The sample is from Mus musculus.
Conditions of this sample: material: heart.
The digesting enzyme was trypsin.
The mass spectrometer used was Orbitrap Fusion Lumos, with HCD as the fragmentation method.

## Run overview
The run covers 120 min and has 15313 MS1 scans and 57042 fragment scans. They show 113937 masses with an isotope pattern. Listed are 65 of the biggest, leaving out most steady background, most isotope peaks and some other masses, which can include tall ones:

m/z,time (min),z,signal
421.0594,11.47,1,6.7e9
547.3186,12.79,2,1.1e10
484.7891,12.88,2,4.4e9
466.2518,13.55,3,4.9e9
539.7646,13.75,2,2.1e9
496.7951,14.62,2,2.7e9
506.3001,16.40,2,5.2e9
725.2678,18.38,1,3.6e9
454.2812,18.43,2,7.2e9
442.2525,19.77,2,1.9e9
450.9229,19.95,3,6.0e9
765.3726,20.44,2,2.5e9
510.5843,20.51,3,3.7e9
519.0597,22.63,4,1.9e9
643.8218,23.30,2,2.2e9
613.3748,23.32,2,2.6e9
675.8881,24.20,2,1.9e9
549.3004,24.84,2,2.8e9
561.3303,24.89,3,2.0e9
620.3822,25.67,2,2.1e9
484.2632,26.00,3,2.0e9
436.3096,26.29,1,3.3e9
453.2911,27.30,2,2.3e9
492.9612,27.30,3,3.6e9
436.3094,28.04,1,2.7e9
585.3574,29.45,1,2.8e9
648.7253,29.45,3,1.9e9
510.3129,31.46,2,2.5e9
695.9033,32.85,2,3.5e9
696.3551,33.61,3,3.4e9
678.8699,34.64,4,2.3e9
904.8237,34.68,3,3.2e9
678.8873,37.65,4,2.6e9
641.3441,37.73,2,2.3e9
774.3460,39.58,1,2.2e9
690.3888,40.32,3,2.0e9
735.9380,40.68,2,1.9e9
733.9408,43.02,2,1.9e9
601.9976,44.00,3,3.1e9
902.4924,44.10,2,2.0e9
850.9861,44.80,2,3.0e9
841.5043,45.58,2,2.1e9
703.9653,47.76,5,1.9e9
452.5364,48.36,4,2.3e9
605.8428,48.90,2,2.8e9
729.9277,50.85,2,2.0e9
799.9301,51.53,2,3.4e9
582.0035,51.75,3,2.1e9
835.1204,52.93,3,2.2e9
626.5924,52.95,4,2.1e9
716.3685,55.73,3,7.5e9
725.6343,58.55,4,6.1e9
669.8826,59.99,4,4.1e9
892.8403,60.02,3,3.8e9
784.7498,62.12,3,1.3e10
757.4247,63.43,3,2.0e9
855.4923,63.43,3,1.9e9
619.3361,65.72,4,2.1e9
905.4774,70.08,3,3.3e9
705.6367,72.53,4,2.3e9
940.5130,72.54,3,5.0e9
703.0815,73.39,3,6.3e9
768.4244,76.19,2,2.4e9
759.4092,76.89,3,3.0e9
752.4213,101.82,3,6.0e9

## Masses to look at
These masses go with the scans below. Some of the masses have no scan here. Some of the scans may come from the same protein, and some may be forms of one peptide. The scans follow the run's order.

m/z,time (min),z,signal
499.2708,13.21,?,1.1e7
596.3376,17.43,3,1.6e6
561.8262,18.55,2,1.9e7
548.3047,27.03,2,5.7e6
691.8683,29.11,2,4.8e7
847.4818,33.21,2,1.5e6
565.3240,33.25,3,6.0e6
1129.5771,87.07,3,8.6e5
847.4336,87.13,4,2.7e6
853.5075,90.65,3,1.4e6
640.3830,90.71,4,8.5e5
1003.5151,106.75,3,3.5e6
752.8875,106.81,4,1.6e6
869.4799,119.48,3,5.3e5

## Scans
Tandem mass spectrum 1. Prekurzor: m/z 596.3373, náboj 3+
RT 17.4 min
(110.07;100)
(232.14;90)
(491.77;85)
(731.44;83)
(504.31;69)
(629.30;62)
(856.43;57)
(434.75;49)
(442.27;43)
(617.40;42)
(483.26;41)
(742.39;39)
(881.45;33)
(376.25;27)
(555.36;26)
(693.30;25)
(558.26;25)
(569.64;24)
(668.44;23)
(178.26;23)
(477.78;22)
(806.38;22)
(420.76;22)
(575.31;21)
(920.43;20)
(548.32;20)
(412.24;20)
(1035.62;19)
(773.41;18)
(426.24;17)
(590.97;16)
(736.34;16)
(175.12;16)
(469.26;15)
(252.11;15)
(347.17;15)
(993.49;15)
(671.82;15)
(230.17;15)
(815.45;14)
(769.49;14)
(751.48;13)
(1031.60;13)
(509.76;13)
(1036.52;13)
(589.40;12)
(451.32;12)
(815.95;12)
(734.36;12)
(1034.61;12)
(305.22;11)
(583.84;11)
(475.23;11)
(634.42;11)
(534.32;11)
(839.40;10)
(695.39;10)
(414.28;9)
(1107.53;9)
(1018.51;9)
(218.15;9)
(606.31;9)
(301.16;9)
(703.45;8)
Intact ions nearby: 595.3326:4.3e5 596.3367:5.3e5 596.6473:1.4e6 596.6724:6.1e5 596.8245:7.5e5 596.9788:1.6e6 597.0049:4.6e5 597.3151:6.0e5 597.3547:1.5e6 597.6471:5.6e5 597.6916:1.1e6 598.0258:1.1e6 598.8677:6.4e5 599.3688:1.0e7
Assignments: 110.07 is immonium H; 305.22 is whole tag; 414.28 is a1; 442.27 is b1; 509.76 is y6²⁺; 555.36 is b2; 668.44 is b3; 695.39 is y3; 751.48 is b4-H2O; 769.49 is b4; 881.45 is y5; 1018.51 is y6
Sequence: [TMTpro]-HIITHGEEK[TMTpro]D (85%); alternatively another sequence or form (15%)
Protein: Myosin regulatory light chain 2, ventricular/cardiac muscle isoform (Myl2, P51667)

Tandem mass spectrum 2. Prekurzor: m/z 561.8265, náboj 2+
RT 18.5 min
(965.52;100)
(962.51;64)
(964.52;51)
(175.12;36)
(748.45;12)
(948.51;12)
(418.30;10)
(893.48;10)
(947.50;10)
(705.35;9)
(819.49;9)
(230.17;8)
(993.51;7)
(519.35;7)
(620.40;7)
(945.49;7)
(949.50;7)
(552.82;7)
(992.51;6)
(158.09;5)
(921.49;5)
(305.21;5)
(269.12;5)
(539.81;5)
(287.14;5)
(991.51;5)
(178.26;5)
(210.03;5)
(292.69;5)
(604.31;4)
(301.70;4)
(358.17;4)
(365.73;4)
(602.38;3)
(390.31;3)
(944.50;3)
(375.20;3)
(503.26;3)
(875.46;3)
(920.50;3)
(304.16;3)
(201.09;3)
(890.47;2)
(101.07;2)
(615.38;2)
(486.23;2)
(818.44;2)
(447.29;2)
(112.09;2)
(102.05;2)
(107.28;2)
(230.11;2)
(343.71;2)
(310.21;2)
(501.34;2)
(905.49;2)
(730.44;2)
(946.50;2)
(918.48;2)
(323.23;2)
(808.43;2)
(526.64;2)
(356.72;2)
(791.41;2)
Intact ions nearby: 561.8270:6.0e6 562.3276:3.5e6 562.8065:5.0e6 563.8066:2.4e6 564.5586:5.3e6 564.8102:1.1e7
Assignments: 101.07 is immonium Q; 102.05 is immonium E; 112.09 is immonium R-NH3; 158.09 is y1-NH3; 175.12 is y1; 287.14 is y2-NH3; 304.16 is y2; 305.21 is whole tag; 358.17 is y3-NH3; 375.20 is y3; 390.31 is a1; 418.30 is b1; 486.23 is y4-NH3; 501.34 is b2-H2O; 503.26 is y4; 519.35 is b2; 552.82 is precursor-H2O²⁺; 602.38 is b3-H2O; 604.31 is y5; 620.40 is b3; 705.35 is y6; 730.44 is b4-H2O; 748.45 is b4; 819.49 is b5
Sequence: [TMTpro]-LTTQAER (99%)
Protein: Myosin regulatory light chain 2, ventricular/cardiac muscle isoform (Myl2, P51667)

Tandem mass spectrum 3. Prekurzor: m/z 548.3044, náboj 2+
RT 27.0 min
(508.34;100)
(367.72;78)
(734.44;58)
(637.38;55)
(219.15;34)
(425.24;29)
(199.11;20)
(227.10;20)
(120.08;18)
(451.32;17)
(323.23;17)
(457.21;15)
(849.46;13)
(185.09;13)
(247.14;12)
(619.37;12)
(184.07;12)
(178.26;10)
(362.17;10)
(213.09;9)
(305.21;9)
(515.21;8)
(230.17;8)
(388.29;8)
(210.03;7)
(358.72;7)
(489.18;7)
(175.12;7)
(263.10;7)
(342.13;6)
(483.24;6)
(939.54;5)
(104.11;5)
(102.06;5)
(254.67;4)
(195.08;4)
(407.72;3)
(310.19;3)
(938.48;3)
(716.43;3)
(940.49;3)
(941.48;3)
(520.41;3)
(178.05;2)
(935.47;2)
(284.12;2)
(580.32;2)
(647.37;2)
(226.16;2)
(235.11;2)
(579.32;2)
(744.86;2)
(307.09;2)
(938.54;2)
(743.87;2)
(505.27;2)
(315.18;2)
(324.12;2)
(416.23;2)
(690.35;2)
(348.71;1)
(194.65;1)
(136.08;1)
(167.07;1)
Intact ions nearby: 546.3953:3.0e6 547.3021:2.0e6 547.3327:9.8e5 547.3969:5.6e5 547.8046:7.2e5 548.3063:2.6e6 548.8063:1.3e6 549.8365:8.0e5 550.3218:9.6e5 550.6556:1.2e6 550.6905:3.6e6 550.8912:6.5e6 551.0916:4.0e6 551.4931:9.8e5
Assignments: 102.06 is immonium E; 120.08 is immonium F; 185.09 is internal-DP-CO; 199.11 is internal-PE-CO; 213.09 is internal-DP; 219.15 is a2; 227.10 is internal-PE; 235.11 is internal-FD-CO; 247.14 is b2; 263.10 is internal-FD; 284.12 is internal-PEG; 305.21 is whole tag; 324.12 is internal-DPE-H2O; 342.13 is internal-DPE; 358.72 is y4-H2O²⁺; 362.17 is b3; 367.72 is y4²⁺; 416.23 is y5-H2O²⁺; 425.24 is y5²⁺; 451.32 is y1; 508.34 is y2; 619.37 is y3-H2O; 637.38 is y3; 716.43 is y4-H2O; 734.44 is y4; 849.46 is y5
Sequence: VFDPEGK[TMTpro] (95%)
Protein: Myosin regulatory light chain 2, ventricular/cardiac muscle isoform (Myl2, P51667)

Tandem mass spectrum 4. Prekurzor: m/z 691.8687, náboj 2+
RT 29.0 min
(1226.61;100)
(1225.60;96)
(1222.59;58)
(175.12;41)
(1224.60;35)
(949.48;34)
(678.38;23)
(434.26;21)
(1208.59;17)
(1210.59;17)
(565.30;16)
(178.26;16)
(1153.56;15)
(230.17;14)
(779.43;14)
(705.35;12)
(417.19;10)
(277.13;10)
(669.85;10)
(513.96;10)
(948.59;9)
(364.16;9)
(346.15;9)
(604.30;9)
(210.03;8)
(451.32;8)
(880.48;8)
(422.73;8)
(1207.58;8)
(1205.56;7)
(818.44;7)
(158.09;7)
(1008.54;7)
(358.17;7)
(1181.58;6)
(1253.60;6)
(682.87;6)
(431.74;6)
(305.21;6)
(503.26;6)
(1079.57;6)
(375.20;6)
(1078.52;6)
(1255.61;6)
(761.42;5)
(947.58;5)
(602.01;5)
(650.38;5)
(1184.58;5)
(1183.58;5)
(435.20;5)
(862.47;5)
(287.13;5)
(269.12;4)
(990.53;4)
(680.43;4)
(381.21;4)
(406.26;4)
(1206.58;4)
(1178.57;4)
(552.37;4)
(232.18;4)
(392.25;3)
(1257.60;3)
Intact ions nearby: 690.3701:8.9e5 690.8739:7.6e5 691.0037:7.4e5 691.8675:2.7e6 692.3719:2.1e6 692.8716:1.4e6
Against scan 2, the neutral mass is about 260.08 Da heavier. Recurring here: that scan's y1, y3, y4, y5 and y6. Shifted by that mass: that scan's b1 to 678.38 (b3 here), b2 to 779.43 (b4 here), b3 to 880.48 (b5 here), b4 to 1008.54 (b6 here), b5 to 1079.57 (b7 here).
Assignments: 158.09 is y1-NH3; 175.12 is y1; 287.13 is y2-NH3; 305.21 is whole tag; 358.17 is y3-NH3; 375.20 is y3; 406.26 is a1; 434.26 is b1; 503.26 is y4; 565.30 is b2; 604.30 is y5; 650.38 is a3; 678.38 is b3; 682.87 is precursor-H2O²⁺; 705.35 is y6; 761.42 is b4-H2O; 779.43 is b4; 818.44 is y7; 862.47 is b5-H2O; 880.48 is b5; 949.48 is y8; 990.53 is b6-H2O; 1008.54 is b6; 1079.57 is b7
Sequence: [TMTpro]-EMLTTQAER (99%)
Protein: Myosin regulatory light chain 2, ventricular/cardiac muscle isoform (Myl2, P51667)

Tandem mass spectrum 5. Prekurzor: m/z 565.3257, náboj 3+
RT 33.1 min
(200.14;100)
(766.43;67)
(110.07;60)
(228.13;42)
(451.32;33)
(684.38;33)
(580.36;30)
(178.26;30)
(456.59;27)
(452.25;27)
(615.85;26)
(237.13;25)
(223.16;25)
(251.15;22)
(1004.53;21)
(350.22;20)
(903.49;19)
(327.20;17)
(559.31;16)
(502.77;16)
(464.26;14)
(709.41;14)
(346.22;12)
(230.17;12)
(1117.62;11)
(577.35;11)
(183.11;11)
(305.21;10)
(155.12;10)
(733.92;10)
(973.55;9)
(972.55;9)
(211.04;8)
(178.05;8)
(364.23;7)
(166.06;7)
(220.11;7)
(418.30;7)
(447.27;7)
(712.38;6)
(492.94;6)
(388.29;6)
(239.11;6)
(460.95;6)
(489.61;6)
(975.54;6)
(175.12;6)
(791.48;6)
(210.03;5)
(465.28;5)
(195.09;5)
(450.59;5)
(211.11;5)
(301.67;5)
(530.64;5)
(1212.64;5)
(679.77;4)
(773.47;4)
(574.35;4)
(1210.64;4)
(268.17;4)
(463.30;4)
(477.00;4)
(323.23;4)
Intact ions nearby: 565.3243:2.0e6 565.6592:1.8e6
Assignments: 110.07 is immonium H; 195.09 is internal-HG; 200.14 is a2; 211.11 is b2-NH3; 223.16 is internal-HI-CO; 228.13 is b2; 237.13 is internal-VH; 239.11 is internal-TH; 251.15 is internal-HI; 305.21 is whole tag; 327.20 is b3; 350.22 is internal-LVH; 364.23 is internal-HII; 451.32 is y1; 452.25 is y5²⁺; 456.59 is y9³⁺; 463.30 is internal-LVHI; 464.26 is b4; 465.28 is internal-HIIT; 489.61 is y10³⁺; 502.77 is y6²⁺; 559.31 is y7²⁺; 577.35 is b5; 580.36 is y2; 615.85 is y8²⁺; 684.38 is y9²⁺; 709.41 is y3; 733.92 is y10²⁺; 766.43 is y4; 773.47 is b7-H2O; 791.48 is b7; 903.49 is y5; 1004.53 is y6; 1117.62 is y7
Sequence: NLVHIITHGEEK[TMTpro] (99%)
Protein: Myosin regulatory light chain 2, ventricular/cardiac muscle isoform (Myl2, P51667)

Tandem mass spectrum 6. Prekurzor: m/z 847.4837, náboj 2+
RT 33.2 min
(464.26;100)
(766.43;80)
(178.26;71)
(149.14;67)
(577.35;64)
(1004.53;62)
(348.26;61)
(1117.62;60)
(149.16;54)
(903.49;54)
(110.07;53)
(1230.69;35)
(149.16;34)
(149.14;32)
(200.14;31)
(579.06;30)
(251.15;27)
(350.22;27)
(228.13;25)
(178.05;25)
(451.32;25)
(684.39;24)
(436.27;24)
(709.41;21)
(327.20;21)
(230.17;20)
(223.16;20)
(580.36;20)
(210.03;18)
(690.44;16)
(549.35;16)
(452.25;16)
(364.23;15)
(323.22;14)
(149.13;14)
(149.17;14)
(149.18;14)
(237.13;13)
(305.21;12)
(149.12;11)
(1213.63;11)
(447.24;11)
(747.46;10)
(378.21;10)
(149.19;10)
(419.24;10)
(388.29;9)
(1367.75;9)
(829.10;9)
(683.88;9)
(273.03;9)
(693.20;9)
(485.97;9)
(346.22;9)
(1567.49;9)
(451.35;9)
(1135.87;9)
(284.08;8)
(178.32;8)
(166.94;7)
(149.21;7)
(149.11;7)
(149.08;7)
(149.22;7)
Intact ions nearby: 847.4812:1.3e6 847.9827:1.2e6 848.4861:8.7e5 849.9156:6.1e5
Same neutral mass as scan 5, at another charge and at about the same time. Shared peaks include scan 5's y1, y2, y3, y4, y5, y6, y7 and y9²⁺.
Assignments: 110.07 is immonium H; 200.14 is a2; 223.16 is internal-HI-CO; 228.13 is b2; 237.13 is internal-VH; 251.15 is internal-HI; 305.21 is whole tag; 327.20 is b3; 350.22 is internal-LVH; 364.23 is internal-HII; 436.27 is a4; 447.24 is b4-NH3; 451.32 is y1; 464.26 is b4; 549.35 is a5; 577.35 is b5; 580.36 is y2; 684.39 is y9²⁺; 690.44 is b6; 709.41 is y3; 766.43 is y4; 903.49 is y5; 1004.53 is y6; 1117.62 is y7; 1230.69 is y8; 1367.75 is y9
Sequence: NLVHIITHGEEK[TMTpro] (99%)
Protein: Myosin regulatory light chain 2, ventricular/cardiac muscle isoform (Myl2, P51667)

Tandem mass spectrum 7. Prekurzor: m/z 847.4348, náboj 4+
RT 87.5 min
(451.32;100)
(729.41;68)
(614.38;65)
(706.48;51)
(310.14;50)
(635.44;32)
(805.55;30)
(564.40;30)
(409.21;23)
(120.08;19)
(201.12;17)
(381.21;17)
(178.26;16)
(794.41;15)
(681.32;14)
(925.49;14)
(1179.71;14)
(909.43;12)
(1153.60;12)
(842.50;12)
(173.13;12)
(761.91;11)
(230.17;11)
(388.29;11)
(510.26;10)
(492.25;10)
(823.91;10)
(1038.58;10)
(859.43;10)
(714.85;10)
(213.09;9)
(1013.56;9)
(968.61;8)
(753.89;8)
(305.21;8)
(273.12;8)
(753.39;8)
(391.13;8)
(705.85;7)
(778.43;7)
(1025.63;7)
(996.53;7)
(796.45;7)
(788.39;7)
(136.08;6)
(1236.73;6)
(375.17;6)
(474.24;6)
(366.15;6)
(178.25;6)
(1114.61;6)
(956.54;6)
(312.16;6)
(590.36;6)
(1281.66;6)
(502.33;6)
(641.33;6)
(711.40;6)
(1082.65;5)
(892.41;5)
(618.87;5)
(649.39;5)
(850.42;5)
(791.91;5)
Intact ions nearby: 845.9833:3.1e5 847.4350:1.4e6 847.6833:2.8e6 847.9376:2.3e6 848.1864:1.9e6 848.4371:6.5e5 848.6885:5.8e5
Assignments: 120.08 is immonium F; 136.08 is immonium Y; 173.13 is internal-VT-CO; 201.12 is internal-VT; 213.09 is internal-PD; 273.12 is internal-TGN; 305.21 is whole tag; 310.14 is internal-PPD; 312.16 is internal-PDV; 366.15 is internal-M[Oxidation]FA; 391.13 is internal-DQM[Oxidation]; 409.21 is internal-PPDV; 451.32 is y1; 510.26 is internal-PPDVT; 614.38 is y2; 641.33 is b8²⁺; 705.85 is b9-H2O²⁺; 711.40 is y3-H2O; 714.85 is b9²⁺; 729.41 is y3; 753.39 is y11-NH3²⁺; 753.89 is y11-NH3²⁺ isotope; 761.91 is y11²⁺; 778.43 is internal-SK[TMTpro]EE; 788.39 is b10²⁺; 796.45 is b4; 823.91 is b11²⁺; 842.50 is y4; 850.42 is b12-H2O²⁺; 859.43 is b12²⁺; 925.49 is b5; 956.54 is y5; 996.53 is y6-NH3; 1013.56 is y6; 1038.58 is b6; 1114.61 is y7; 1153.60 is b7; 1281.66 is b8
Sequence: FSK[TMTpro]EEIDQM[Oxidation]FAAFPPDVTGNLDYK[TMTpro] (99%)
Protein: Myosin regulatory light chain 2, ventricular/cardiac muscle isoform (Myl2, P51667)

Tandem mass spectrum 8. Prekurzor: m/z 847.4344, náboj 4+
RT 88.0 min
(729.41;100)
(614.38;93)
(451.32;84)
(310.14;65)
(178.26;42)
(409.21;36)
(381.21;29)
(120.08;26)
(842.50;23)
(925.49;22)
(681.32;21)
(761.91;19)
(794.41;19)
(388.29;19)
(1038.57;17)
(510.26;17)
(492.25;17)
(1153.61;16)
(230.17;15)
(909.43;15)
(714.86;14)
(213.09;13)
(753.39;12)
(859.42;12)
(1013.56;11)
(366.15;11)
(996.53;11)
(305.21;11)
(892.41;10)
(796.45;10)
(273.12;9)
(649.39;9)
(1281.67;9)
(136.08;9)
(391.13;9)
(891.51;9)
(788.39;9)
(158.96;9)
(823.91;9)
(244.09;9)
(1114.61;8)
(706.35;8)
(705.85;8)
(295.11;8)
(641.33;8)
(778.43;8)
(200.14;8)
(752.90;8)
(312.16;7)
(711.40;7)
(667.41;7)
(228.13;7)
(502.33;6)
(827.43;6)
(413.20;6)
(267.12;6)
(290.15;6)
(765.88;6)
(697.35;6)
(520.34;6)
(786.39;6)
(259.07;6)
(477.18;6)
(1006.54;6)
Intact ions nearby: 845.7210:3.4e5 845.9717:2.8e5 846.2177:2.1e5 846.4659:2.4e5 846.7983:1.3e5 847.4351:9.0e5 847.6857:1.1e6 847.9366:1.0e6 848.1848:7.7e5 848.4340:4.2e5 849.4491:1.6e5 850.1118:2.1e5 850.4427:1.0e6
Same precursor as scan 7. Shared peaks include scan 7's b12²⁺, y1, y2, y3, y4, y6, y7 and y11²⁺.
Assignments: 120.08 is immonium F; 136.08 is immonium Y; 200.14 is internal-NL-CO; 213.09 is internal-PD; 228.13 is internal-NL; 244.09 is internal-DQ; 267.12 is internal-M[Oxidation]F-CO; 273.12 is internal-TGN; 290.15 is internal-FAA; 295.11 is internal-M[Oxidation]F; 305.21 is whole tag; 310.14 is internal-PPD; 312.16 is internal-PDV; 366.15 is internal-M[Oxidation]FA; 391.13 is internal-DQM[Oxidation]; 409.21 is internal-PPDV; 413.20 is internal-PDVT; 451.32 is y1; 502.33 is internal-SK[TMTpro]-H2O; 510.26 is internal-PPDVT; 520.34 is internal-SK[TMTpro]; 614.38 is y2; 641.33 is b8²⁺; 667.41 is b3; 705.85 is b9-H2O²⁺; 706.35 is b9-H2O²⁺ isotope; 711.40 is y3-H2O; 714.86 is b9²⁺; 729.41 is y3; 752.90 is y11-H2O²⁺; 753.39 is y11-NH3²⁺; 761.91 is y11²⁺; 778.43 is internal-SK[TMTpro]EE; 788.39 is b10²⁺; 796.45 is b4; 823.91 is b11²⁺; 842.50 is y4; 859.42 is b12²⁺; 925.49 is b5; 996.53 is y6-NH3; 1013.56 is y6; 1038.57 is b6; 1114.61 is y7; 1153.61 is b7; 1281.67 is b8
Sequence: FSK[TMTpro]EEIDQM[Oxidation]FAAFPPDVTGNLDYK[TMTpro] (99%)
Protein: Myosin regulatory light chain 2, ventricular/cardiac muscle isoform (Myl2, P51667)

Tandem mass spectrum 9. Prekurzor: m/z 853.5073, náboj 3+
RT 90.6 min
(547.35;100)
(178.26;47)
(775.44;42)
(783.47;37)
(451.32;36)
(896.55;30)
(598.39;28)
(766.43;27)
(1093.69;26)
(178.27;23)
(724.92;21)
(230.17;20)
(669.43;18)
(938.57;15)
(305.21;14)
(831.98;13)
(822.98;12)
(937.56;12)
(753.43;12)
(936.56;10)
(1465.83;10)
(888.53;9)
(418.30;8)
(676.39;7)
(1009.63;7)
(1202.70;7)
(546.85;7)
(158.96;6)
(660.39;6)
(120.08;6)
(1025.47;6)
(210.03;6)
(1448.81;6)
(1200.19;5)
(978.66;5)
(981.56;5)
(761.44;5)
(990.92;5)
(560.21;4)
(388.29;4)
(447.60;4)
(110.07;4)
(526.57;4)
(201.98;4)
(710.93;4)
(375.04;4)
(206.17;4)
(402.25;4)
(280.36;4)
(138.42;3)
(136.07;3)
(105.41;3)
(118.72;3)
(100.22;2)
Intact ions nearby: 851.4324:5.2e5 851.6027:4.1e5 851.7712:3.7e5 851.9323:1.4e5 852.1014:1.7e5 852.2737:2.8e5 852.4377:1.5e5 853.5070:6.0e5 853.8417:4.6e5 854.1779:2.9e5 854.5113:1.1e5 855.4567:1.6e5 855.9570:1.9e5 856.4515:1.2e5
Assignments: 120.08 is immonium F; 305.21 is whole tag; 418.30 is b1; 451.32 is y1; 547.35 is b5²⁺; 598.39 is y2; 660.39 is b7²⁺; 669.43 is y3; 676.39 is internal-K[TMTpro]GAD; 724.92 is b8²⁺; 766.43 is y4-NH3; 775.44 is b9²⁺; 783.47 is y4; 822.98 is b10-H2O²⁺; 831.98 is b10²⁺; 888.53 is b11²⁺; 896.55 is y5; 978.66 is b4; 1009.63 is y6; 1093.69 is b5; 1448.81 is b8; 1465.83 is y10
Sequence: [TMTpro]-LK[TMTpro]GADPEETILNAFK[TMTpro] (99%)
Protein: Myosin regulatory light chain 2, ventricular/cardiac muscle isoform (Myl2, P51667)

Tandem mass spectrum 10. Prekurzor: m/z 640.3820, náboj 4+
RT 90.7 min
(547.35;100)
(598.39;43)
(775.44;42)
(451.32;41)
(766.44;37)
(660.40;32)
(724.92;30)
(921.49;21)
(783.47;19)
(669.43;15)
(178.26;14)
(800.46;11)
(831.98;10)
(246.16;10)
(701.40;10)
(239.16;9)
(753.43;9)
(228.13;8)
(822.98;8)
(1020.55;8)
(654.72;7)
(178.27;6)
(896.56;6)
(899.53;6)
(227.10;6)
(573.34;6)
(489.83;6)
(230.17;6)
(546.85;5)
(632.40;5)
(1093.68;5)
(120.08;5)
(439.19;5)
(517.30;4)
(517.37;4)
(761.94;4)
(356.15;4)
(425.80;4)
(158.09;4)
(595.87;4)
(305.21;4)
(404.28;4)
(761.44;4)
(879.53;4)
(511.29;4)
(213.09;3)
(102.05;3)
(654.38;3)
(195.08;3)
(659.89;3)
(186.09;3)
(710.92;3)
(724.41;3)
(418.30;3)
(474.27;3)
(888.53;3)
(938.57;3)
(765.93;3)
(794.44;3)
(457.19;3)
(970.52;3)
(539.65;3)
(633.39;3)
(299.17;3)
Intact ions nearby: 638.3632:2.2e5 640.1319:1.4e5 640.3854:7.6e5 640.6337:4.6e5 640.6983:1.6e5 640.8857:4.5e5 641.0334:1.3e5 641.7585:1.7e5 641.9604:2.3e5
The same neutral mass as scan 9, at another charge and at about the same time. Recurring here: scan 9's b9²⁺, b10²⁺, b11²⁺, y1, y2, y3, y4 and y5.
Assignments: 102.05 is immonium E; 120.08 is immonium F; 158.09 is internal-NA-CO; 186.09 is internal-NA; 213.09 is internal-DP; 227.10 is internal-PE; 228.13 is internal-LN; 299.17 is internal-LNA; 305.21 is whole tag; 356.15 is internal-PEE; 418.30 is b1; 425.80 is b2²⁺; 451.32 is y1; 457.19 is internal-PEET; 489.83 is b4²⁺; 547.35 is b5²⁺; 595.87 is b6²⁺; 598.39 is y2; 660.40 is b7²⁺; 669.43 is y3; 724.41 is y10-H2O²⁺; 724.92 is b8²⁺; 766.44 is y4-NH3; 775.44 is b9²⁺; 783.47 is y4; 822.98 is b10-H2O²⁺; 831.98 is b10²⁺; 879.53 is y5-NH3; 888.53 is b11²⁺; 896.56 is y5; 1093.68 is b5
Sequence: [TMTpro]-LK[TMTpro]GADPEETILNAFK[TMTpro] (99%)
Protein: Myosin regulatory light chain 2, ventricular/cardiac muscle isoform (Myl2, P51667)

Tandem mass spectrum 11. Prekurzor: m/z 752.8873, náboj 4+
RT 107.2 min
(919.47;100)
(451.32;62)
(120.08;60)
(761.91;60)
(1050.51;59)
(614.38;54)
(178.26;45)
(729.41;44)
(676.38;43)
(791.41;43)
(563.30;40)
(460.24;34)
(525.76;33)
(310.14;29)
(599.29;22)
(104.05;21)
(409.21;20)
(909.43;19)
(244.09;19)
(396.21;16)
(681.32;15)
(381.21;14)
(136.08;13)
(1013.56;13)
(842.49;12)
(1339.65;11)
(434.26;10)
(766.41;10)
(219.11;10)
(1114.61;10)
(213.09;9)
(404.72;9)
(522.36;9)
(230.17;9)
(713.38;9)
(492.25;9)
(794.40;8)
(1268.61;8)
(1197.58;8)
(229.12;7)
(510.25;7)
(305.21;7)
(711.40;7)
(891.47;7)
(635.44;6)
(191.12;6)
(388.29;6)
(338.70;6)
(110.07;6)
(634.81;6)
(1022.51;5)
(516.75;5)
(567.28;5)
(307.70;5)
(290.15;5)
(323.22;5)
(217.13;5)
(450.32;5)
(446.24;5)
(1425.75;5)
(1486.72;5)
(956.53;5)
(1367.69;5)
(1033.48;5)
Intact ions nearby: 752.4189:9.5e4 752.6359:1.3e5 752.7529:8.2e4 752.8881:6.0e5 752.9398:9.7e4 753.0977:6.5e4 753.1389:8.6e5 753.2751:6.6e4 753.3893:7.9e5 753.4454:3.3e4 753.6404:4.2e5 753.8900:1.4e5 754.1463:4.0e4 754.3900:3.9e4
Compared with scan 8, this peptide measures about 378.19 Da lighter. The peaks in common include scan 8's y1, y2, y3, y4, y6, y7 and y11²⁺.
Assignments: 104.05 is immonium M; 120.08 is immonium F; 136.08 is immonium Y; 191.12 is internal-FA-CO; 213.09 is internal-PD; 219.11 is internal-FA; 229.12 is internal-ID; 244.09 is internal-DQ; 290.15 is internal-FAA; 305.21 is whole tag; 307.70 is y2²⁺; 310.14 is internal-PPD; 409.21 is internal-PPDV; 434.26 is b1; 451.32 is y1; 510.25 is internal-PPDVT; 563.30 is b2; 567.28 is internal-PPDVTG; 614.38 is y2; 676.38 is b3; 711.40 is y3-H2O; 713.38 is y10²⁺; 729.41 is y3; 761.91 is y11²⁺; 791.41 is b4; 842.49 is y4; 891.47 is a5; 919.47 is b5; 956.53 is y5; 1013.56 is y6; 1022.51 is a6; 1033.48 is b6-NH3; 1050.51 is b6; 1114.61 is y7; 1197.58 is b7; 1268.61 is b8; 1339.65 is b9; 1425.75 is y10; 1486.72 is b10
Sequence: [TMTpro]-EEIDQMFAAFPPDVTGNLDYK[TMTpro] (99%)
Protein: Myosin regulatory light chain 2, ventricular/cardiac muscle isoform (Myl2, P51667)

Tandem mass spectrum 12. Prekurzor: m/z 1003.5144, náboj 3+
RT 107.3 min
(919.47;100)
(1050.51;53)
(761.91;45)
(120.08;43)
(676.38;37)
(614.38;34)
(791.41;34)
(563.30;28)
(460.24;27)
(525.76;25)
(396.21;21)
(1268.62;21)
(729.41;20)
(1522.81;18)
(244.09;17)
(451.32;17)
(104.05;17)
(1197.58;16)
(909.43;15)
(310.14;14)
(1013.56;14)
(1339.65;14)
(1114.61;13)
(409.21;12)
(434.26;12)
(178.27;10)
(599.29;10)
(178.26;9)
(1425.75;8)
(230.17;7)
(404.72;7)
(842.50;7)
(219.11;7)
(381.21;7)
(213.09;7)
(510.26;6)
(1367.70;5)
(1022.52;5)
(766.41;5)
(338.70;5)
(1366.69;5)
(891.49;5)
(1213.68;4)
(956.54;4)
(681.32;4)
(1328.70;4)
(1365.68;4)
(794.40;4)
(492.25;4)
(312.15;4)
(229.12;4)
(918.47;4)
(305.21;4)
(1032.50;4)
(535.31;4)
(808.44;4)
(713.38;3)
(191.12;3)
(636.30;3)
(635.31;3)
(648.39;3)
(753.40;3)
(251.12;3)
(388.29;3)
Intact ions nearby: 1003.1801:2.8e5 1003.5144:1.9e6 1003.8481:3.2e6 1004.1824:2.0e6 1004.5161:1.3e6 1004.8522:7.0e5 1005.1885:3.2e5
The same neutral mass as scan 11, in a different charge state and at about the same time. Shared peaks include scan 11's y3, y4, y5, y6, y7, y10, y10²⁺ and y11²⁺.
Assignments: 104.05 is immonium M; 120.08 is immonium F; 191.12 is internal-FA-CO; 213.09 is internal-PD; 219.11 is internal-FA; 229.12 is internal-ID; 244.09 is internal-DQ; 305.21 is whole tag; 310.14 is internal-PPD; 312.15 is internal-PDV; 409.21 is internal-PPDV; 434.26 is b1; 451.32 is y1; 510.26 is internal-PPDVT; 535.31 is a2; 563.30 is b2; 614.38 is y2; 648.39 is a3; 676.38 is b3; 713.38 is y10²⁺; 729.41 is y3; 753.40 is y11-NH3²⁺; 761.91 is y11²⁺; 791.41 is b4; 842.50 is y4; 919.47 is b5; 956.54 is y5; 1013.56 is y6; 1022.52 is a6; 1032.50 is b6-H2O; 1050.51 is b6; 1114.61 is y7; 1197.58 is b7; 1213.68 is y8; 1268.62 is b8; 1328.70 is y9; 1339.65 is b9; 1425.75 is y10; 1522.81 is y11
Sequence: [TMTpro]-EEIDQMFAAFPPDVTGNLDYK[TMTpro] (99%)
Protein: Myosin regulatory light chain 2, ventricular/cardiac muscle isoform (Myl2, P51667)

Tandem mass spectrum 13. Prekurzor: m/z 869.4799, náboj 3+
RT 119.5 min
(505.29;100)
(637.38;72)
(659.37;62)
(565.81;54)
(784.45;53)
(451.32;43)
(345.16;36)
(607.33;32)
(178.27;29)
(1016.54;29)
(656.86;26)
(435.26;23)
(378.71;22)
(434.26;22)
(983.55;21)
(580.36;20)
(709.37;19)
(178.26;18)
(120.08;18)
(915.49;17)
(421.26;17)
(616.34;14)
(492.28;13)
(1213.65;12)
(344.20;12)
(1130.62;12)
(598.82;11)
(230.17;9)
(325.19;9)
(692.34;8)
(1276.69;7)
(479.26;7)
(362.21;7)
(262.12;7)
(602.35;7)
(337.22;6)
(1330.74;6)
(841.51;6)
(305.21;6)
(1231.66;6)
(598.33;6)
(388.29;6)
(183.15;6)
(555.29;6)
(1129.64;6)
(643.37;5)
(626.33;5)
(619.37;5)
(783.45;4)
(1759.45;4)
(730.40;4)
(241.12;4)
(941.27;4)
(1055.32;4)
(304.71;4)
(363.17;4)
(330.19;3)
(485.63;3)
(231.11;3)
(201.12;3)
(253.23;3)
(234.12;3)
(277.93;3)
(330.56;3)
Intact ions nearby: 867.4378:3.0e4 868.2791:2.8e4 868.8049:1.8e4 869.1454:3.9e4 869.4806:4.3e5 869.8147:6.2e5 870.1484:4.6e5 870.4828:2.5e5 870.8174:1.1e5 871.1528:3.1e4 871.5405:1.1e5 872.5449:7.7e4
Assignments: 120.08 is immonium F; 201.12 is internal-TV; 234.12 is internal-NF-CO; 262.12 is internal-NF; 305.21 is whole tag; 325.19 is internal-PIN; 344.20 is internal-FLT-H2O; 345.16 is internal-NFT-H2O; 362.21 is internal-FLT; 363.17 is internal-NFT; 434.26 is b1; 451.32 is y1; 479.26 is internal-PGPIN; 505.29 is b2; 580.36 is y2; 602.35 is b3; 619.37 is y3-H2O; 626.33 is internal-PGPINF; 637.38 is y3; 659.37 is b4; 784.45 is y4; 915.49 is y5; 983.55 is b7; 1016.54 is y6; 1130.62 is b8; 1213.65 is b9-H2O; 1231.66 is b9; 1276.69 is y8; 1330.74 is b10
Sequence: [TMTpro]-EAPGPINFTVFLTMFGEK[TMTpro] (99%)
Protein: Myosin regulatory light chain 2, ventricular/cardiac muscle isoform (Myl2, P51667) (or a close relative)

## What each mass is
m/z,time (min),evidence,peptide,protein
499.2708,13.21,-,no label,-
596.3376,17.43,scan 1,[TMTpro]-HIITHGEEK[TMTpro]D,Myl2
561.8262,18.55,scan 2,[TMTpro]-LTTQAER,Myl2
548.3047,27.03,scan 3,VFDPEGK[TMTpro],Myl2
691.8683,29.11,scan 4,[TMTpro]-EMLTTQAER,Myl2
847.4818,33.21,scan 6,NLVHIITHGEEK[TMTpro],Myl2
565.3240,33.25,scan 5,NLVHIITHGEEK[TMTpro],Myl2
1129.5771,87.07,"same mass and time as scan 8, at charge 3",FSK[TMTpro]EEIDQM[Oxidation]FAAFPPDVTGNLDYK[TMTpro],Myl2
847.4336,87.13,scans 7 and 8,FSK[TMTpro]EEIDQM[Oxidation]FAAFPPDVTGNLDYK[TMTpro],Myl2
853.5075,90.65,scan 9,[TMTpro]-LK[TMTpro]GADPEETILNAFK[TMTpro],Myl2
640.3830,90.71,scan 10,[TMTpro]-LK[TMTpro]GADPEETILNAFK[TMTpro],Myl2
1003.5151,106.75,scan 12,[TMTpro]-EEIDQMFAAFPPDVTGNLDYK[TMTpro],Myl2
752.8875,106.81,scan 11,[TMTpro]-EEIDQMFAAFPPDVTGNLDYK[TMTpro],Myl2
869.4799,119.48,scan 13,[TMTpro]-EAPGPINFTVFLTMFGEK[TMTpro],Myl2 (or a close relative)

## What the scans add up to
- Scans 1, 2, 3, 4, 5, 6, 7, 8, 9, 10, 11, 12 and 13: 9 peptides of Myosin regulatory light chain 2, ventricular/cardiac muscle isoform (Myl2, P51667). These scans cover residues 72-111 and 121-166 of its 166 residues. 1 of the peptides could also come from a close relative.